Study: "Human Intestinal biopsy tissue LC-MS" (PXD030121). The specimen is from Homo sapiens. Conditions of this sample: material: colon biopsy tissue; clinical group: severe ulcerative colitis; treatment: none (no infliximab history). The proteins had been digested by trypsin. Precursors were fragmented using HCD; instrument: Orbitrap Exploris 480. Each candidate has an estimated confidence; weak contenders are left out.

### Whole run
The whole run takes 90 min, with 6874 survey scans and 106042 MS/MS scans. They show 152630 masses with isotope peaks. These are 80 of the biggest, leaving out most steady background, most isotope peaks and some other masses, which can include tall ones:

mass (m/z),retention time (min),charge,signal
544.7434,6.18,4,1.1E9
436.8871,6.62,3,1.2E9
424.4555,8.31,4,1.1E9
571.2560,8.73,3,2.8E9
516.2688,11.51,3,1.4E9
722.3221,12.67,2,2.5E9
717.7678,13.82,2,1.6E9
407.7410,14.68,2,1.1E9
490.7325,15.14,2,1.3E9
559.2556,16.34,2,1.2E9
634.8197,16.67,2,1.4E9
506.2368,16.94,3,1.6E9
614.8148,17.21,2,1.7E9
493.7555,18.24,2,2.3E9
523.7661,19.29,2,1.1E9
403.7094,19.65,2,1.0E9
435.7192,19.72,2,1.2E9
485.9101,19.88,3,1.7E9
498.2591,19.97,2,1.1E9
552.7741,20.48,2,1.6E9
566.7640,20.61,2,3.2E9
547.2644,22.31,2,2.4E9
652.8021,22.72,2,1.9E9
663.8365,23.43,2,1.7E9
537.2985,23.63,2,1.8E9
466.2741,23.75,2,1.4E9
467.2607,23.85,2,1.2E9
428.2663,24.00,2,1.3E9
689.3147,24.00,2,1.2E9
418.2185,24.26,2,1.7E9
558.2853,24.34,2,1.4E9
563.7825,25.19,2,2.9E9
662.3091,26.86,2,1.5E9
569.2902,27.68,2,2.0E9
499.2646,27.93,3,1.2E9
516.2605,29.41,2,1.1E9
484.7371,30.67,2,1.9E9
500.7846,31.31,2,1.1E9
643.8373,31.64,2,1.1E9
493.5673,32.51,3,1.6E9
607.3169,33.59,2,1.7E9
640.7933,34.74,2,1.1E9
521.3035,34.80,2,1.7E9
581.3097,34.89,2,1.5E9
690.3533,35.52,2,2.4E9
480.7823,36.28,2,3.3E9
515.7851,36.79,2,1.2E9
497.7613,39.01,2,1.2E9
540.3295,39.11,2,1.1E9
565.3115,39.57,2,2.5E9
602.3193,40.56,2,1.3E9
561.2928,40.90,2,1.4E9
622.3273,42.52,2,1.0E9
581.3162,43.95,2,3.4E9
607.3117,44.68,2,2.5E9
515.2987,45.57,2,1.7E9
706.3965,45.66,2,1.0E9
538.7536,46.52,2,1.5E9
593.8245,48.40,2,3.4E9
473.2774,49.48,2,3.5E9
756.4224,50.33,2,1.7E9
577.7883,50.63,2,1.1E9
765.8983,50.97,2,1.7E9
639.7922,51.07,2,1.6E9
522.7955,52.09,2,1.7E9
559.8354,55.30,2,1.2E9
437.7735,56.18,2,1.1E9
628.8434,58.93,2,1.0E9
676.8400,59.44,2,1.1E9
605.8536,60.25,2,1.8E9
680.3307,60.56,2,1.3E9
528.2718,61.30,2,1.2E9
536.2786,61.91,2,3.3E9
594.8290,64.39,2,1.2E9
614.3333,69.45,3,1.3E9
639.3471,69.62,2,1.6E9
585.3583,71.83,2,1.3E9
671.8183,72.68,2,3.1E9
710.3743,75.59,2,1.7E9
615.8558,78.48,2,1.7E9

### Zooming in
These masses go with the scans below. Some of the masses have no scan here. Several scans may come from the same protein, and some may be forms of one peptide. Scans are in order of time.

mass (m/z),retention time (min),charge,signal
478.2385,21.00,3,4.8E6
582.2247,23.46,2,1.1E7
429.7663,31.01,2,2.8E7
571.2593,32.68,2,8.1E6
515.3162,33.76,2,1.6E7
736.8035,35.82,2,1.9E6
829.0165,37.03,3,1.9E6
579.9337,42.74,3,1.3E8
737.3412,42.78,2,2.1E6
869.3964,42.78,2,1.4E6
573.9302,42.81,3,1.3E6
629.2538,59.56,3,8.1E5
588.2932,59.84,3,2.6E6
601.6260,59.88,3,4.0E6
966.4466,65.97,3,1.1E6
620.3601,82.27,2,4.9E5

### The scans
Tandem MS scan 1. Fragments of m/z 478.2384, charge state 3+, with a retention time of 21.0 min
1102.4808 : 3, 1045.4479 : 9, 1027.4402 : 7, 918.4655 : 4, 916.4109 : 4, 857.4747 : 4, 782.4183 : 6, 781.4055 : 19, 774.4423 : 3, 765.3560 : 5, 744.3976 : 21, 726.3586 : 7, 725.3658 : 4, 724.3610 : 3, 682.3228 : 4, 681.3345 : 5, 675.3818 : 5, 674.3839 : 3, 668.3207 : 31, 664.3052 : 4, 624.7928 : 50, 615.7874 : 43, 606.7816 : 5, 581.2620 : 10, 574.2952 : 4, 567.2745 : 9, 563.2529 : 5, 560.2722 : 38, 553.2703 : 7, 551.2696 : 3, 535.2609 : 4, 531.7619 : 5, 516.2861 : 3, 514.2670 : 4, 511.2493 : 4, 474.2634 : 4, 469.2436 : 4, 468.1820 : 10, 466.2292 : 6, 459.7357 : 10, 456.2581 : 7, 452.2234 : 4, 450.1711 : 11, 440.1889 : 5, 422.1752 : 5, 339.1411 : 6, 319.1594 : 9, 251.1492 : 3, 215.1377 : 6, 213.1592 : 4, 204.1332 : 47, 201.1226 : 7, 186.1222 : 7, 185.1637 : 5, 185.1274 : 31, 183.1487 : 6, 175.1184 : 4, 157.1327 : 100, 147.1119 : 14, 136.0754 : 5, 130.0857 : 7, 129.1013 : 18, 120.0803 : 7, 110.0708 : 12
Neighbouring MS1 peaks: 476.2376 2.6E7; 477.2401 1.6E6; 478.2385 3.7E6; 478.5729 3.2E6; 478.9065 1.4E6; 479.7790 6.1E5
Possible sequences:
- ALEGGSHITTFDGK	high
Matched peaks: Imm-H at 110.0708 | Imm-F at 120.0803 | y1-H2O at 129.1013 | y1-NH3 at 130.0857 | y1 at 147.1119 | a2 at 157.1327 | b2 at 185.1274 | y2-H2O at 186.1222 | y2 at 204.1332 | internal IT at 215.1377 | internal HI at 251.1492 | y3 at 319.1594 | internal GGSH at 339.1411 | y8 2+ at 459.7357 | y4 at 466.2292 | y10 2+ at 531.7619 | y11-H2O 2+ at 551.2696 | y11 2+ at 560.2722 | y5 at 567.2745 | y12-H2O 2+ at 615.7874 | y12 2+ at 624.7928 | y6 at 668.3207 | y13 2+ at 681.3345 | y7 at 781.4055 | y8 at 918.4655

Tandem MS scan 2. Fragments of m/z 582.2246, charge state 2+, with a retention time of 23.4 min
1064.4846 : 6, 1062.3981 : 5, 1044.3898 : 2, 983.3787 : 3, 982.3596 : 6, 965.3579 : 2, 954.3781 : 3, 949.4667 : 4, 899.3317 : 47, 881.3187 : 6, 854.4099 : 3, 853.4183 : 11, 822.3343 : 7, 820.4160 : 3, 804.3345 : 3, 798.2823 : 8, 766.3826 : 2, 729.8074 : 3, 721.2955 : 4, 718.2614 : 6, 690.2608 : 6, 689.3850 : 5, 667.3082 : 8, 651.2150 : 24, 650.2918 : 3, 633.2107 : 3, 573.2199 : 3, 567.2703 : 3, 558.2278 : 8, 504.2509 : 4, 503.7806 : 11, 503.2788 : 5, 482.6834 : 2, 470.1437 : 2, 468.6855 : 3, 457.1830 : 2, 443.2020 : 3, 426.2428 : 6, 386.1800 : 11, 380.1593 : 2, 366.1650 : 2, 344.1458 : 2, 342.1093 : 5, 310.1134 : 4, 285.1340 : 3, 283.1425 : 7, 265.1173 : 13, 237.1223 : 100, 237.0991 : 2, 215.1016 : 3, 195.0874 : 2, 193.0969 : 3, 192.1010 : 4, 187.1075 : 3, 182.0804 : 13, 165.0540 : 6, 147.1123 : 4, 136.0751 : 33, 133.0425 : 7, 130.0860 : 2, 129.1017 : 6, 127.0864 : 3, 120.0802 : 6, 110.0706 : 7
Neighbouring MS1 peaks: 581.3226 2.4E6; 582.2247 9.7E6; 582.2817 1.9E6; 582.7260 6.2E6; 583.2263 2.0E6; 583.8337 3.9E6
Possible sequences:
- TYTFHGDC[+57.0215]Y	high
Matched peaks: Imm-H at 110.0706 | Imm-F at 120.0802 | Imm-C(cam) at 133.0425 | Imm-Y at 136.0751 | y1 at 182.0804 | internal HG at 195.0874 | a2 at 237.1223 | b2 at 265.1173 | internal FH at 285.1340 | internal HGD at 310.1134 | y2 at 342.1093 | b3 at 366.1650 | internal TFH at 386.1800 | internal TFHG at 443.2020 | internal FHGD at 457.1830 | internal HGDC[+57.0215] at 470.1437 | b8-H2O 2+ at 482.6834 | precursor-H2O 2+ at 573.2199 | y5-H2O at 633.2107 | b5 at 650.2918 | y5 at 651.2150 | y6 at 798.2823 | b7-H2O at 804.3345 | b7 at 822.3343 | y7-H2O at 881.3187 | y7 at 899.3317 | a8 at 954.3781 | b8 at 982.3596 | y8-H2O at 1044.3898 | y8 at 1062.3981

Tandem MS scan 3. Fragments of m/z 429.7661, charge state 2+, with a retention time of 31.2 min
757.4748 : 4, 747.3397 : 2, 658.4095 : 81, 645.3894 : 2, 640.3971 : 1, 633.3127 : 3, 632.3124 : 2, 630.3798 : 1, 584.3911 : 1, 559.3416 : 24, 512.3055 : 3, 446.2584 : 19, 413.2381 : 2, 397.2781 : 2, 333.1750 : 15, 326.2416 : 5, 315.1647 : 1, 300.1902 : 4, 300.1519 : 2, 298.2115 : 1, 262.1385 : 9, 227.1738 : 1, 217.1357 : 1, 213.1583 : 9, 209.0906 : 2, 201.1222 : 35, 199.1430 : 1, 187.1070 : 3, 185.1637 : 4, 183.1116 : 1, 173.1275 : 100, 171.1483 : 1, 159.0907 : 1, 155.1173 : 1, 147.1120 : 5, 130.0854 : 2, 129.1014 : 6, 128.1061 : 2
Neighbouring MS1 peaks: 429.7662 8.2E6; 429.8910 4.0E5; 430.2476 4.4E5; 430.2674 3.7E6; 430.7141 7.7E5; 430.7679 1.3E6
Possible sequences:
- TVVLLADK	high
Matched peaks: y1-H2O at 129.1014 | y1-NH3 at 130.0854 | y1 at 147.1120 | internal VV-CO at 171.1483 | a2 at 173.1275 | b2-H2O at 183.1116 | internal VL-CO at 185.1637 | internal VV at 199.1430 | b2 at 201.1222 | internal VL at 213.1583 | internal LL at 227.1738 | y2 at 262.1385 | internal LLA at 298.2115 | internal LAD at 300.1519 | b3 at 300.1902 | y3-H2O at 315.1647 | internal VLL at 326.2416 | y3 at 333.1750 | internal VLLA at 397.2781 | internal LLAD at 413.2381 | y4 at 446.2584 | y5 at 559.3416 | y6-H2O at 640.3971 | y6 at 658.4095 | y7 at 757.4748

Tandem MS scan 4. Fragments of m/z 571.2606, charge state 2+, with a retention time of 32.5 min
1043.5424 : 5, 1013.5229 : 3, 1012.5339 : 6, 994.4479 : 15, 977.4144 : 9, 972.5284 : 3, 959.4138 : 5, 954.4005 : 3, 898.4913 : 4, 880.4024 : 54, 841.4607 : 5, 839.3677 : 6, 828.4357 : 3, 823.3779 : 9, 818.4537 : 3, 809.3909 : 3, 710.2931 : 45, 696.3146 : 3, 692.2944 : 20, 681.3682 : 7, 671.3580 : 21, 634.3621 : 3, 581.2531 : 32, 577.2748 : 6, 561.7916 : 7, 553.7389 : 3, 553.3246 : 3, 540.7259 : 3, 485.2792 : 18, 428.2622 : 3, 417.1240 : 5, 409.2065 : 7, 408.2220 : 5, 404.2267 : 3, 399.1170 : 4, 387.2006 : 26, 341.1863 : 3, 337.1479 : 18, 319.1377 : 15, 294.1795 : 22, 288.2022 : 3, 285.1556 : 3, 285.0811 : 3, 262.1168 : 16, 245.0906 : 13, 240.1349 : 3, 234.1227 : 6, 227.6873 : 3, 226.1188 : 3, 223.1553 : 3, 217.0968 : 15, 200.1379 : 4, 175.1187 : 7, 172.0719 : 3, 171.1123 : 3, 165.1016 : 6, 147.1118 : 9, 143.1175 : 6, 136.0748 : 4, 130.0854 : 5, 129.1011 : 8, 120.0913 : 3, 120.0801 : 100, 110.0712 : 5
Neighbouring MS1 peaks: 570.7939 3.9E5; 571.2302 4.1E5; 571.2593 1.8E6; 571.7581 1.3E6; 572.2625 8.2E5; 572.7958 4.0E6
Possible sequences:
- FNGLEGDDFK	high
Matched peaks: Imm-F at 120.0801 | y1-H2O at 129.1011 | y1-NH3 at 130.0854 | internal GL-CO at 143.1175 | y1 at 147.1118 | internal GL at 171.1123 | internal NG at 172.0719 | a2 at 234.1227 | b2-NH3 at 245.0906 | b2 at 262.1168 | internal NGL at 285.1556 | y2 at 294.1795 | b3 at 319.1377 | y3 at 409.2065 | internal EGDD at 417.1240 | y5 at 581.2531 | y6 at 710.2931 | y7 at 823.3779 | y8 at 880.4024 | y9-NH3 at 977.4144 | y9 at 994.4479

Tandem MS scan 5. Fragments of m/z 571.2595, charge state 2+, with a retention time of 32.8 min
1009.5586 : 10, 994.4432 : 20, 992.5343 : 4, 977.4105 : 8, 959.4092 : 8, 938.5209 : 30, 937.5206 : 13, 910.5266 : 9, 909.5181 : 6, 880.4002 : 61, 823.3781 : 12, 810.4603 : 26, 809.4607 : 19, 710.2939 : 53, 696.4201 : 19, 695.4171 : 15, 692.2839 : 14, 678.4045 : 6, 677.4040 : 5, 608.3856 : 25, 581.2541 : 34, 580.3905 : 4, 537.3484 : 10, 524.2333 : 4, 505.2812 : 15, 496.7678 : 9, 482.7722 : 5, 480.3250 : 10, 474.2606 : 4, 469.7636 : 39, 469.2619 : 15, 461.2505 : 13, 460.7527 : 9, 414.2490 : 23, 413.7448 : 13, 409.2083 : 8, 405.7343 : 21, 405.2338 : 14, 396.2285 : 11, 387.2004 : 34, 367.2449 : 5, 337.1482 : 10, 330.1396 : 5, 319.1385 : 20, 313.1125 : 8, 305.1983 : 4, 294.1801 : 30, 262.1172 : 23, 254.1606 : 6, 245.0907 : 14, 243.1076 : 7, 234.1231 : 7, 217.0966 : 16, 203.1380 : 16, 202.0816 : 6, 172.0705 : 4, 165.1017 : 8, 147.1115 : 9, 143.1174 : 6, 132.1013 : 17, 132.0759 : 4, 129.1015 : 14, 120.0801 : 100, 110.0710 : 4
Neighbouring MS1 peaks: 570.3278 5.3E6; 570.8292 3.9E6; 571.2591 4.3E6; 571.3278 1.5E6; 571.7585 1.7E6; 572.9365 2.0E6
The same precursor as scan 4 and at about the same time. Recurring here: scan 4's y1, y2, y3, y5, y6, y7, y8 and y9.
Possible sequences:
- FNGLEGDDFK	high
Matched peaks: Imm-F at 120.0801 | y1-H2O at 129.1015 | y1 at 147.1115 | internal NG at 172.0705 | a2 at 234.1231 | b2-NH3 at 245.0907 | b2 at 262.1172 | y2 at 294.1801 | b3 at 319.1385 | y3 at 409.2083 | y4 at 524.2333 | y5 at 581.2541 | y6-H2O at 692.2839 | y6 at 710.2939 | y7 at 823.3781 | y8 at 880.4002 | y9 at 994.4432

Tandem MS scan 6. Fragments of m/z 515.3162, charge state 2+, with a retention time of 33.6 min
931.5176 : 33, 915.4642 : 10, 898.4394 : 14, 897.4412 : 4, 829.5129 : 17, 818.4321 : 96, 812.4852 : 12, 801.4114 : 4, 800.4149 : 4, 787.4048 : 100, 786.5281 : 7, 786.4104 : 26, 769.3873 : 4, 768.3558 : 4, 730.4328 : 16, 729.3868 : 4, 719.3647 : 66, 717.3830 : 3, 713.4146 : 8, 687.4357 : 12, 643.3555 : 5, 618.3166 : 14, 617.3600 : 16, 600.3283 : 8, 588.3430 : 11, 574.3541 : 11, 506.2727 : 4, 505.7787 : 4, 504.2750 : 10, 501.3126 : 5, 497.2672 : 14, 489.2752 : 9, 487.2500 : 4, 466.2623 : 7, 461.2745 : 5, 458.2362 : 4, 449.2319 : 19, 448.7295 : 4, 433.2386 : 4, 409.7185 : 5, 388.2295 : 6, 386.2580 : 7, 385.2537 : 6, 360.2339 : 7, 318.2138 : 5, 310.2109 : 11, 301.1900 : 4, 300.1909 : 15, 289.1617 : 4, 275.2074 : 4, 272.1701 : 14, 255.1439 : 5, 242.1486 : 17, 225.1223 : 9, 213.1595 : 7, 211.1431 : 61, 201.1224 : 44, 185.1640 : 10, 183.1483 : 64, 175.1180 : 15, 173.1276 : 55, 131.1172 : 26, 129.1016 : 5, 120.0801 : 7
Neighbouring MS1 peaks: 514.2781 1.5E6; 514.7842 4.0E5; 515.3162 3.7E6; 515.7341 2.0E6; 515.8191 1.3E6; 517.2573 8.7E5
Against scan 3, the neutral mass is about 171.10 Da heavier. Shared peaks include that scan's b2 and b3. Moved by the same mass: scan 3's y1 to 318.2138 (y2 here), y2 to 433.2386 (y3 here), y3 to 504.2750 (y4 here), y4 to 617.3600 (y5 here), y6 to 829.5129 (y7 here).
Possible sequences:
- TVVLLADK[+43.0058]K	fairly high
Matched peaks: y1-H2O at 129.1016 | a2 at 173.1276 | b2 at 201.1224 | b3 at 300.1909 | y2-NH3 at 301.1900 | y2 at 318.2138 | y3 at 433.2386 | y4-NH3 at 487.2500 | y4 at 504.2750 | y5-NH3 at 600.3283 | y5 at 617.3600 | y6-NH3 at 713.4146 | y7-NH3 at 812.4852 | y7 at 829.5129

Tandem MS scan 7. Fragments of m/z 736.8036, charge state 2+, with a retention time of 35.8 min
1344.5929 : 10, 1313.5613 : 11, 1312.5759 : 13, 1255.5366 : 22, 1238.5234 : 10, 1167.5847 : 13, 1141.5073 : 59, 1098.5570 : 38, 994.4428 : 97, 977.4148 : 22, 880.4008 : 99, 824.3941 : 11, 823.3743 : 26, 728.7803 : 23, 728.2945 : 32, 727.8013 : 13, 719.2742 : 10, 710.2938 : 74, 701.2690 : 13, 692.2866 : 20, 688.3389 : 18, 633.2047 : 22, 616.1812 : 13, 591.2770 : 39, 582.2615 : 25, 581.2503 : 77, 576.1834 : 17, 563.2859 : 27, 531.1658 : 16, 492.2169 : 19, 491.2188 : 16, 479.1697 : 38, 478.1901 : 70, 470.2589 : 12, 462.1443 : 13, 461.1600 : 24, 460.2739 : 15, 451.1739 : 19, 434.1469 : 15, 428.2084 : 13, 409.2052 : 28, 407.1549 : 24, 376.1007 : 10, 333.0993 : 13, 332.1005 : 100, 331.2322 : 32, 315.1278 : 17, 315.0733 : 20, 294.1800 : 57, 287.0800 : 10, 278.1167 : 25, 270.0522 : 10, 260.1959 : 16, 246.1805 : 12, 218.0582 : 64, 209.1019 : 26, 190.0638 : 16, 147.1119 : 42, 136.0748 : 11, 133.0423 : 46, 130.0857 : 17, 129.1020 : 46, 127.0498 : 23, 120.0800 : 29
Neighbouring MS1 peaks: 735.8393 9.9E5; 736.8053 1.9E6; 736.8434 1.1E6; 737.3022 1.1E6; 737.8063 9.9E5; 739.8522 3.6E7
Relative to scan 4, this peptide measures about 331.09 Da heavier. Recurring here: scan 4's y1, y2, y3, y5, y6, y7, y8 and y9.
Possible sequences:
- C[+57.0215]GNFNGLEGDDFK	high
Matched peaks: Imm-F at 120.0800 | y1-H2O at 129.1020 | y1-NH3 at 130.0857 | a1 at 133.0423 | y1 at 147.1119 | a2 at 190.0638 | b2 at 218.0582 | y2 at 294.1800 | b3-NH3 at 315.0733 | b3 at 332.1005 | y3 at 409.2052 | a4 at 451.1739 | b4-H2O at 461.1600 | b4-NH3 at 462.1443 | b4 at 479.1697 | b5-NH3 at 576.1834 | y5 at 581.2503 | b6-NH3 at 633.2047 | y6-H2O at 692.2866 | y6 at 710.2938 | precursor-H2O 2+ at 727.8013 | precursor-NH3 2+ at 728.2945 | y7 at 823.3743 | y8 at 880.4008 | y9-NH3 at 977.4148 | y9 at 994.4428 | y10 at 1141.5073 | y11-NH3 at 1238.5234 | y12 at 1312.5759

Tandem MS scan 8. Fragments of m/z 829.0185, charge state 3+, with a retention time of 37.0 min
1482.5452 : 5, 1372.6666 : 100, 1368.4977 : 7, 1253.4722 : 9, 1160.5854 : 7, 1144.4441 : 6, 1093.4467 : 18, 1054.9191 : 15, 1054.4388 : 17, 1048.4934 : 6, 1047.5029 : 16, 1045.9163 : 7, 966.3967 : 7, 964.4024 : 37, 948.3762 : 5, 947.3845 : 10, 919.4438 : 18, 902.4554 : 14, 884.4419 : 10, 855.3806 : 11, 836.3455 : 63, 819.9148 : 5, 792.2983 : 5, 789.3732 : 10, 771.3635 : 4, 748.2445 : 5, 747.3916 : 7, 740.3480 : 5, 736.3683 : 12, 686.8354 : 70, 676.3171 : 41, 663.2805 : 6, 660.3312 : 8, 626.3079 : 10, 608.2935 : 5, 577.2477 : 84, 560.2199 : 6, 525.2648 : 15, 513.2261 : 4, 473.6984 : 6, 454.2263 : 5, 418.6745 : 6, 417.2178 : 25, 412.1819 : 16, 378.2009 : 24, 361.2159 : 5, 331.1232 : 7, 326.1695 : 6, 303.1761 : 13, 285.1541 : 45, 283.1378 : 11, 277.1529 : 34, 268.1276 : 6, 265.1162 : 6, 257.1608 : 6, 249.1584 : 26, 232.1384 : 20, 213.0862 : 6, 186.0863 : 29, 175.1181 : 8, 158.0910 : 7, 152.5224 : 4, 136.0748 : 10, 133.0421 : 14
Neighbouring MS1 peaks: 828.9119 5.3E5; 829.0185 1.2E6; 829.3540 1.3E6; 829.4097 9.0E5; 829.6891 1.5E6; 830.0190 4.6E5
Possible sequences:
- LYTPGQEITNDC[+57.0215]EQC[+57.0215]VC[+57.0215]NAGR	high
Matched peaks: Imm-C(cam) at 133.0421 | Imm-Y at 136.0748 | y1-NH3 at 158.0910 | y1 at 175.1181 | internal GQ at 186.0863 | y2 at 232.1384 | a2 at 249.1584 | internal YT at 265.1162 | b2 at 277.1529 | internal PGQ at 283.1378 | y3 at 303.1761 | internal TND at 331.1232 | b3 at 378.2009 | internal PGQE at 412.1819 | y4 at 417.2178 | y7 2+ at 418.6745 | internal PGQEI at 525.2648 | y5-NH3 at 560.2199 | y5 at 577.2477 | internal PGQEIT at 626.3079 | b6 at 660.3312 | y6 at 676.3171 | b7-H2O at 771.3635 | b7 at 789.3732 | y13 2+ at 792.2983 | y7 at 836.3455 | b8-H2O at 884.4419 | b8 at 902.4554 | y8-NH3 at 947.3845 | y8 at 964.4024 | y18-NH3 2+ at 1045.9163 | y9 at 1093.4467 | y10 at 1253.4722 | y11 at 1368.4977 | y12 at 1482.5452

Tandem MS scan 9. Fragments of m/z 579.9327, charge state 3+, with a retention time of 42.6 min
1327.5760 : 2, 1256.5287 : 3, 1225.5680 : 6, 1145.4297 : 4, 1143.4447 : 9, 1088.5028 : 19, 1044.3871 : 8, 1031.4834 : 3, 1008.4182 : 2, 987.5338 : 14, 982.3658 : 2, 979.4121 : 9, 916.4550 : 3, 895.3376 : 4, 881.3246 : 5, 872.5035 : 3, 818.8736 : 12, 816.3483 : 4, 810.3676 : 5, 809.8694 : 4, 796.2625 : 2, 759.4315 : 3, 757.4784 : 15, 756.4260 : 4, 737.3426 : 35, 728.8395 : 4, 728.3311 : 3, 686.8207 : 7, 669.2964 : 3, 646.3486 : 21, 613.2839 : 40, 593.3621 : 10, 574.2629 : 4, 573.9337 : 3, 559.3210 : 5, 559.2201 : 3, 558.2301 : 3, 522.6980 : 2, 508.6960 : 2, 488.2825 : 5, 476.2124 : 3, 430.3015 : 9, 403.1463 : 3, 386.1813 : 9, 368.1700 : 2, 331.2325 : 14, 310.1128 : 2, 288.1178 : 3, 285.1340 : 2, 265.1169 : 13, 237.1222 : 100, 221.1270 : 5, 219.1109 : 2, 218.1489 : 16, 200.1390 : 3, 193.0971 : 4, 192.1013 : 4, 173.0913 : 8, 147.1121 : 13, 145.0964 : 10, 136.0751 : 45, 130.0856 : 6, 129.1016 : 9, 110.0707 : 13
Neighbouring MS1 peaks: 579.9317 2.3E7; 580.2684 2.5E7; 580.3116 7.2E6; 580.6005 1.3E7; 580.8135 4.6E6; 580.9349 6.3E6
Compared with scan 2, the neutral mass is about 574.34 Da heavier. The peaks in common include that scan's b2 and b8. Shifted by that mass: that scan's y1 to 756.4260 (y6 here), y2 to 916.4550 (y7 here), y5 to 1225.5680 (y10 here).
Possible sequences:
- TYTFHGDC[+57.0215]YYVLAK	high
Matched peaks: Imm-H at 110.0707 | y1-H2O at 129.1016 | y1-NH3 at 130.0856 | Imm-Y at 136.0751 | y1 at 147.1121 | y2-H2O at 200.1390 | y2 at 218.1489 | a2 at 237.1222 | b2 at 265.1169 | internal FH at 285.1340 | internal HGD at 310.1128 | y3 at 331.2325 | internal TFH-H2O at 368.1700 | internal TFH at 386.1813 | y4 at 430.3015 | precursor-H2O 3+ at 573.9337 | precursor-NH3 3+ at 574.2629 | y5 at 593.3621 | y10 2+ at 613.2839 | y11 2+ at 686.8207 | y12-H2O 2+ at 728.3311 | y12-H2O 2+ 13C at 728.8395 | y12 2+ at 737.3426 | y6 at 756.4260 | y13-H2O 2+ at 809.8694 | y13-NH3 2+ at 810.3676 | y13 2+ at 818.8736 | y7 at 916.4550 | b8 at 982.3658 | y8 at 1031.4834 | y9 at 1088.5028 | b9 at 1145.4297 | y10 at 1225.5680

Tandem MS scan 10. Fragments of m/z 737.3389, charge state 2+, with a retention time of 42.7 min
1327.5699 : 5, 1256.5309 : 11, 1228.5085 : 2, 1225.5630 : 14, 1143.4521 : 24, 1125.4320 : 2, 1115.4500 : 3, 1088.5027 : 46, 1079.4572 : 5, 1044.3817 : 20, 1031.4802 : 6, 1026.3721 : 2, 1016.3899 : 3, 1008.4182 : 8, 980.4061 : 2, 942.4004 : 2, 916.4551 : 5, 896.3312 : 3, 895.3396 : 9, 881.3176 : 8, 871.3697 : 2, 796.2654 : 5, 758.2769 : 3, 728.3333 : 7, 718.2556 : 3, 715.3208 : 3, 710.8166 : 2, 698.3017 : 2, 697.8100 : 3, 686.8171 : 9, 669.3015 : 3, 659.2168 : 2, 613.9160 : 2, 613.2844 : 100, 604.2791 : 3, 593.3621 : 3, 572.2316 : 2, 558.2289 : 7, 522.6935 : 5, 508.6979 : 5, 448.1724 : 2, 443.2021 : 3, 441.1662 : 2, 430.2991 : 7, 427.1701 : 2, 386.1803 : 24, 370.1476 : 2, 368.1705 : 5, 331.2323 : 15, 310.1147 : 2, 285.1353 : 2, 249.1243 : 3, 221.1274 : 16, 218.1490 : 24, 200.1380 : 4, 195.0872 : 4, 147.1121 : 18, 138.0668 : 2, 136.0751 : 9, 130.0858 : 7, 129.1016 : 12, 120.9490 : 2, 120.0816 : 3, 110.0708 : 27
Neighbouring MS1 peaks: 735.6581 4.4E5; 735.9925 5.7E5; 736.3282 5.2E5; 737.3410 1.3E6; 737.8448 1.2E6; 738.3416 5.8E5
Relative to scan 9, the neutral mass is about 264.11 Da lighter. Shared peaks include that scan's y4, y5, y7, y8, y9, y10, y10 2+ and y11 2+. Moved by the same mass: that scan's b8 to 718.2556 (b6 here), b9 to 881.3176 (b7 here).
Possible sequences:
- TFHGDC[+57.0215]YYVLAK	high
Matched peaks: Imm-H at 110.0708 | Imm-F at 120.0816 | y1-H2O at 129.1016 | y1-NH3 at 130.0858 | Imm-Y at 136.0751 | y1 at 147.1121 | internal HG at 195.0872 | y2-H2O at 200.1380 | y2 at 218.1490 | a2 at 221.1274 | b2 at 249.1243 | internal FH at 285.1353 | internal HGD at 310.1147 | y3 at 331.2323 | b3-H2O at 368.1705 | b3 at 386.1803 | y4 at 430.2991 | b7 2+ at 441.1662 | b4 at 443.2021 | b8 2+ at 522.6935 | b5 at 558.2289 | b9 2+ at 572.2316 | y5 at 593.3621 | y10-H2O 2+ at 604.2791 | y10 2+ at 613.2844 | y11 2+ at 686.8171 | b6 at 718.2556 | precursor-H2O 2+ at 728.3333 | b7 at 881.3176 | y7 at 916.4551 | a8 at 1016.3899 | b8-H2O at 1026.3721 | y8 at 1031.4802 | b8 at 1044.3817 | y9 at 1088.5027 | a9 at 1115.4500 | b9-H2O at 1125.4320 | b9 at 1143.4521 | y10 at 1225.5630 | b10 at 1256.5309 | b11 at 1327.5699

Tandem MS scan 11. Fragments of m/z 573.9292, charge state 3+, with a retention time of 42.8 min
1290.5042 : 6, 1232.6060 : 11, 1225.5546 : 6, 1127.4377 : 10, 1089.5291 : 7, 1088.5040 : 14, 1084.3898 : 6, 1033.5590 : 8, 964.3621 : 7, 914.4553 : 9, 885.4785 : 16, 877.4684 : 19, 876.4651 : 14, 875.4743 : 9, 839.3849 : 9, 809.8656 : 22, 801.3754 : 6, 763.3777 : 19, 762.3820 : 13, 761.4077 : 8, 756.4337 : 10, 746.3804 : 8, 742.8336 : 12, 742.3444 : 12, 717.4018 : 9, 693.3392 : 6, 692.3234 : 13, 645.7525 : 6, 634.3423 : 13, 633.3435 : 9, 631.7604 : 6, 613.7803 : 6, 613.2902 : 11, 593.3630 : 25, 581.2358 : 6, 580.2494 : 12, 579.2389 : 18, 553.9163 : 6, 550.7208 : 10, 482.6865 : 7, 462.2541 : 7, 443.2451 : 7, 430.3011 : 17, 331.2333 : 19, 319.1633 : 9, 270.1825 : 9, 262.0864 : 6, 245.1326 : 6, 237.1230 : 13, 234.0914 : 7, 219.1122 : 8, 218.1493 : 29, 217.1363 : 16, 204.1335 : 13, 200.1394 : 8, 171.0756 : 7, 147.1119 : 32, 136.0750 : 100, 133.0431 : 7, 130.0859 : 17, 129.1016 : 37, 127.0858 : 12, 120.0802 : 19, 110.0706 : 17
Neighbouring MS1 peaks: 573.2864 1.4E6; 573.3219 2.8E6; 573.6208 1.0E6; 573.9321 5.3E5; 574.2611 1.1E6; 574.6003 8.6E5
Compared with scan 9, the neutral mass is about 18.01 Da lighter. Recurring here: scan 9's y2, y3, y4, y5, y6, y9, y10 and y10 2+. Moved by the same mass, divided by the ion's charge: that scan's b8 to 964.3621, b9 to 1127.4377, y13 2+ to 809.8656.
Possible sequences:
- TYT[-18.0106]FHGDC[+57.0215]YYVLAK	medium
- T[-18.0106]YTFHGDC[+57.0215]YYVLAK	very low
Matched peaks, taking the likeliest candidate: Imm-H at 110.0706 | Imm-F at 120.0802 | y1-H2O at 129.1016 | y1-NH3 at 130.0859 | Imm-C(cam) at 133.0431 | Imm-Y at 136.0750 | y1 at 147.1119 | y2-H2O at 200.1394 | y2 at 218.1493 | a2 at 237.1230 | y3 at 331.2333 | y4 at 430.3011 | b8 2+ at 482.6865 | y5 at 593.3630 | y10 2+ at 613.2902 | b10 2+ at 645.7525 | b12-H2O 2+ at 742.8336 | y6 at 756.4337 | y13 2+ at 809.8656 | b8 at 964.3621 | y9 at 1088.5040 | b9 at 1127.4377 | y10 at 1225.5546 | b10 at 1290.5042

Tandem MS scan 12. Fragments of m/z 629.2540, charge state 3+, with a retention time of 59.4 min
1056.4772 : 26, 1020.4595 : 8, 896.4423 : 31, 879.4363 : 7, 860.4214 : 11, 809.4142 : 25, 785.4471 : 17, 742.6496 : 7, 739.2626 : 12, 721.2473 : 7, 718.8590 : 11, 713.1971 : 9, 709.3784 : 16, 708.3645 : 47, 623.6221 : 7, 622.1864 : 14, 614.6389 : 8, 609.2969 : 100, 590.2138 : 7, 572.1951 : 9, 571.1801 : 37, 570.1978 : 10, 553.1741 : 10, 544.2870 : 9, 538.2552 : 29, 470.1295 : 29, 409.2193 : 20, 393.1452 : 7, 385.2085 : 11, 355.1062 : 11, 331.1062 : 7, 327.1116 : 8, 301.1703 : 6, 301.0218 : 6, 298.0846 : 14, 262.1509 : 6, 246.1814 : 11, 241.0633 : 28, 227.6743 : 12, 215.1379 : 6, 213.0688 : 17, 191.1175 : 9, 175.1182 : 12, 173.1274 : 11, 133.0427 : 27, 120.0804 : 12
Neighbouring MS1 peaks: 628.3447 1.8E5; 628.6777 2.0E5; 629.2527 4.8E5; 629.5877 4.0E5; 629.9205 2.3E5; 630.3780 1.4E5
Possible sequences:
- C[+39.9949]PGGDTC[+57.0215]VC[+57.0215]STVAEFSR	medium
Matched peaks: Imm-F at 120.0804 | Imm-C(cam) at 133.0427 | y1 at 175.1182 | a2 at 213.0688 | b2 at 241.0633 | y2 at 262.1509 | b3 at 298.0846 | a4 at 327.1116 | b4 at 355.1062 | y3 at 409.2193 | b5 at 470.1295 | y4 at 538.2552 | b6-H2O at 553.1741 | b6 at 571.1801 | y5 at 609.2969 | y6 at 708.3645 | b7-H2O at 713.1971 | y7 at 809.4142 | y8 at 896.4423 | y9 at 1056.4772

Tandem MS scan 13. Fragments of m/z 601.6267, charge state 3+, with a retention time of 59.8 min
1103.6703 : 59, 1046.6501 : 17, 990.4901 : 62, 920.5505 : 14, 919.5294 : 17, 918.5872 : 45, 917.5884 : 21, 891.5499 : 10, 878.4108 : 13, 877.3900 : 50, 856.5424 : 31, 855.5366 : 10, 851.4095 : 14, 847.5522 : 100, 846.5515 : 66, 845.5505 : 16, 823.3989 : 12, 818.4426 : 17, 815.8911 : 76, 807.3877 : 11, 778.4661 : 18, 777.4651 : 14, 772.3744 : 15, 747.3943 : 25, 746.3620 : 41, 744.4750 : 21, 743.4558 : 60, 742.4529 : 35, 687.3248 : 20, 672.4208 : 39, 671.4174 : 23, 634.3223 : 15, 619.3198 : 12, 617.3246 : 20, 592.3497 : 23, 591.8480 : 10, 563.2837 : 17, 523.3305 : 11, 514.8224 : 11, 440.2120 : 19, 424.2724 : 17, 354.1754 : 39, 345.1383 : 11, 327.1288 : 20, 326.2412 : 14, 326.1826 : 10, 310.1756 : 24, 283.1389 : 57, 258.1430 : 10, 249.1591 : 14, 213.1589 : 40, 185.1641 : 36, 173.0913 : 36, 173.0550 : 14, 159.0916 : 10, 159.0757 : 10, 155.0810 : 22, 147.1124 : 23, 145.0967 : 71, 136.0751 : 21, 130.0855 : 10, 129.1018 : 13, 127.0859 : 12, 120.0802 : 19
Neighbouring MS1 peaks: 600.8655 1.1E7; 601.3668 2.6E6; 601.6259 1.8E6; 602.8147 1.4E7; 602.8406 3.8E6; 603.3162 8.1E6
Possible sequences:
- TASGLVEATGAGFANTWK and a sodium ion in place of a proton (+21.982 Da), position not fixed by the fragments	low
Matched peaks: Imm-F at 120.0802 | y1-H2O at 129.1018 | y1-NH3 at 130.0855 | a2 at 145.0967 | y1 at 147.1124 | b2-H2O at 155.0810 | Imm-W at 159.0916 | b2 at 173.0913 | internal SGL at 258.1430 | y5 at 619.3198 | y13 2+ at 687.3248 | y15 2+ at 772.3744 | y16-NH3 2+ at 807.3877 | y16 2+ at 815.8911 | y7 at 823.3989 | y17 2+ at 851.4095

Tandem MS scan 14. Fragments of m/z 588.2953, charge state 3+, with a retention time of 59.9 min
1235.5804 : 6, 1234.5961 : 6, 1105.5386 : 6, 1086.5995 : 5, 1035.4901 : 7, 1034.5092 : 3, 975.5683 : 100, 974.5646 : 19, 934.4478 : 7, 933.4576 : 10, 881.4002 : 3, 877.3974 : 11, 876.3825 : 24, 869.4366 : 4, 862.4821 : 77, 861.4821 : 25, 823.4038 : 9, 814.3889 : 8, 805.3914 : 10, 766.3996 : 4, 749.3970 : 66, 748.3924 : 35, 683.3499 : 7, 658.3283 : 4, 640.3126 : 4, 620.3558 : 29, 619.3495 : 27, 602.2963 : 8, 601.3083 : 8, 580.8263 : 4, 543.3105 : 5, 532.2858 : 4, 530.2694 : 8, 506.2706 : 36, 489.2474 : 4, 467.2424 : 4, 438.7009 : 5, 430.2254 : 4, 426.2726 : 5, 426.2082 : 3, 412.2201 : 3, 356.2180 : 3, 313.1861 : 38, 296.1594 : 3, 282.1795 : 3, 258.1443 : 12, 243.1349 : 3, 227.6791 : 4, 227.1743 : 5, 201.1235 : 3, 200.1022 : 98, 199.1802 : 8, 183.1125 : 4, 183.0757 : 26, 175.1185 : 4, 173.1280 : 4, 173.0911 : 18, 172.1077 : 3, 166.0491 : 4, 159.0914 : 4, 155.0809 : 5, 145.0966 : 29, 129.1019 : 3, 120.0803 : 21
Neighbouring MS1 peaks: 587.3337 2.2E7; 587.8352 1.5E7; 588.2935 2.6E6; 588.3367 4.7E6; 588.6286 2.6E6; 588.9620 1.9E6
Possible sequences: no reliable match

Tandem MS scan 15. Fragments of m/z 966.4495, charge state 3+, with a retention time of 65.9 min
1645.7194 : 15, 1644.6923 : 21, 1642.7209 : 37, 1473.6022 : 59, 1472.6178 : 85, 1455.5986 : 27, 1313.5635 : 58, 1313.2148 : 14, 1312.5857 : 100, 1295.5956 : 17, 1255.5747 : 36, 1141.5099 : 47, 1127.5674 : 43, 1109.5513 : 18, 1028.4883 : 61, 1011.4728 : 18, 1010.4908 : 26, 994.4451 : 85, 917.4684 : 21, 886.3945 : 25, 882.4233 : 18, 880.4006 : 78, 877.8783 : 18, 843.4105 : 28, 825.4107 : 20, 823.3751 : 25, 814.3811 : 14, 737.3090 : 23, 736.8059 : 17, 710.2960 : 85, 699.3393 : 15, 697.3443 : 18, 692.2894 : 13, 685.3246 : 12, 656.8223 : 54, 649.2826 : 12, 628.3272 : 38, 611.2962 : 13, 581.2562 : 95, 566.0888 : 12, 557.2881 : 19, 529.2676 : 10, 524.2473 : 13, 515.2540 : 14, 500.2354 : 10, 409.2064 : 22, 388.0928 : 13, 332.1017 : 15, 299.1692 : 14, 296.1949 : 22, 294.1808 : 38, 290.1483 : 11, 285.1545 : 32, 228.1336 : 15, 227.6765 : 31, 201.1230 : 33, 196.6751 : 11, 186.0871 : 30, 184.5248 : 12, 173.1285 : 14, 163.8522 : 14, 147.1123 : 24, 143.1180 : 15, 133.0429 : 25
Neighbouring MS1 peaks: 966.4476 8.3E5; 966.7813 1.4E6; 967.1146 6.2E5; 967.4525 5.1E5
Against scan 7, this peptide measures about 1424.73 Da heavier. Shared peaks include that scan's y3, y5, y6, y7, y8, y9, y10 and y12.
Possible sequences:
- VTLDQASQGQVQGLC[+57.0215]GNFNGLEGDDFK	high
Matched peaks: Imm-C(cam) at 133.0429 | y1 at 147.1123 | a2 at 173.1285 | internal QG at 186.0871 | b2 at 201.1230 | internal QV at 228.1336 | internal GQV at 285.1545 | y2 at 294.1808 | b3-H2O at 296.1949 | internal QGL at 299.1692 | internal C[+57.0215]GN at 332.1017 | y3 at 409.2064 | b5 at 557.2881 | y5 at 581.2562 | b6-NH3 at 611.2962 | b6 at 628.3272 | y6-H2O at 692.2894 | b7-H2O at 697.3443 | y6 at 710.2960 | y13 2+ at 736.8059 | y13 2+ 13C at 737.3090 | y7 at 823.3751 | b8-H2O at 825.4107 | b8 at 843.4105 | y8 at 880.4006 | b9-H2O at 882.4233 | y9 at 994.4451 | b10-H2O at 1010.4908 | b10-NH3 at 1011.4728 | b10 at 1028.4883 | b11-H2O at 1109.5513 | b11 at 1127.5674 | y10 at 1141.5099 | y12 at 1312.5857 | y13-NH3 at 1455.5986 | y13 at 1472.6178 | y15 at 1642.7209

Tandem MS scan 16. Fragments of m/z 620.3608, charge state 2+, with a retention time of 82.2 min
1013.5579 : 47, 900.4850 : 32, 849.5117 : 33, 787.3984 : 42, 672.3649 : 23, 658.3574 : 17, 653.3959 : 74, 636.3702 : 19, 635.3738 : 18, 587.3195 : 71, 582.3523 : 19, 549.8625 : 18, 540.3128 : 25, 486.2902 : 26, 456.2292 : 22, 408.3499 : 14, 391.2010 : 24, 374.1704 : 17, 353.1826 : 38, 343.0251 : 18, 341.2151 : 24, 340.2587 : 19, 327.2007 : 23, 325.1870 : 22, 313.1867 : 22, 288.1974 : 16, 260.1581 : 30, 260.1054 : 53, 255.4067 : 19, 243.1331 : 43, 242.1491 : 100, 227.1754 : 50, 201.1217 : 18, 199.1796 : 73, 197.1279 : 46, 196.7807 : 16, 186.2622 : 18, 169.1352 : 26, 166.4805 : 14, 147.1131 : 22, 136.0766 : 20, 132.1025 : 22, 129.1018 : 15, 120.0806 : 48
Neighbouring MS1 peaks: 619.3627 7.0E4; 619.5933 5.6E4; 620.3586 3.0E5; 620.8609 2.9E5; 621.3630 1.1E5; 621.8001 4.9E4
Possible sequences:
- LQVQLAPVMQL	high
Matched peaks: y1 at 132.1025 | b2 at 242.1491 | y2-NH3 at 243.1331 | y2 at 260.1581 | internal QLA at 313.1867 | b3 at 341.2151 | y3-NH3 at 374.1704 | y3 at 391.2010 | internal PVMQ at 456.2292 | b5 at 582.3523 | y5 at 587.3195 | b6-NH3 at 636.3702 | b6 at 653.3959 | y6 at 658.3574 | b8 at 849.5117

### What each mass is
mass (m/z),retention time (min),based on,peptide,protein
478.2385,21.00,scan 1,ALEGGSHITTFDGK,MUC2
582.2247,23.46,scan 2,TYTFHGDC[+57.0215]Y,MUC2
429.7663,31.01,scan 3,TVVLLADK,MUC2
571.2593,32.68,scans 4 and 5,FNGLEGDDFK,MUC2
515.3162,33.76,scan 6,TVVLLADK[+43.0058]K,MUC2
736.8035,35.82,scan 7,C[+57.0215]GNFNGLEGDDFK,MUC2
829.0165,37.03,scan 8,LYTPGQEITNDC[+57.0215]EQC[+57.0215]VC[+57.0215]NAGR,MUC2
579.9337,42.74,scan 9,TYTFHGDC[+57.0215]YYVLAK,MUC2
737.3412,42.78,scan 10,TFHGDC[+57.0215]YYVLAK,MUC2
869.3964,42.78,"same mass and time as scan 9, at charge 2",TYTFHGDC[+57.0215]YYVLAK,MUC2
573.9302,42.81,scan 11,TYT[-18.0106]FHGDC[+57.0215]YYVLAK (site uncertain),MUC2
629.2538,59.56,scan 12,C[+39.9949]PGGDTC[+57.0215]VC[+57.0215]STVAEFSR (uncertain),"MUC2, if the peptide is right"
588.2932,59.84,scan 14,no label,-
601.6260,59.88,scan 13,"TASGLVEATGAGFANTWK and a sodium ion in place of a proton (+21.982 Da), position not fixed by the fragments (only a guess)","MUC2, if the peptide is right"
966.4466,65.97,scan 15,VTLDQASQGQVQGLC[+57.0215]GNFNGLEGDDFK,MUC2
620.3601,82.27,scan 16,LQVQLAPVMQL,MUC2

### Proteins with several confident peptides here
- Scans 1, 2, 3, 4, 5, 6, 7, 8, 9, 10, 11, 15 and 16: 11 peptides of Mucin-2 (MUC2, Q02817). These scans cover residues 359-379, 392-419, 446-454, 502-512 and 514-540 of its 5289 residues. Scans 12 and 13 may belong here too.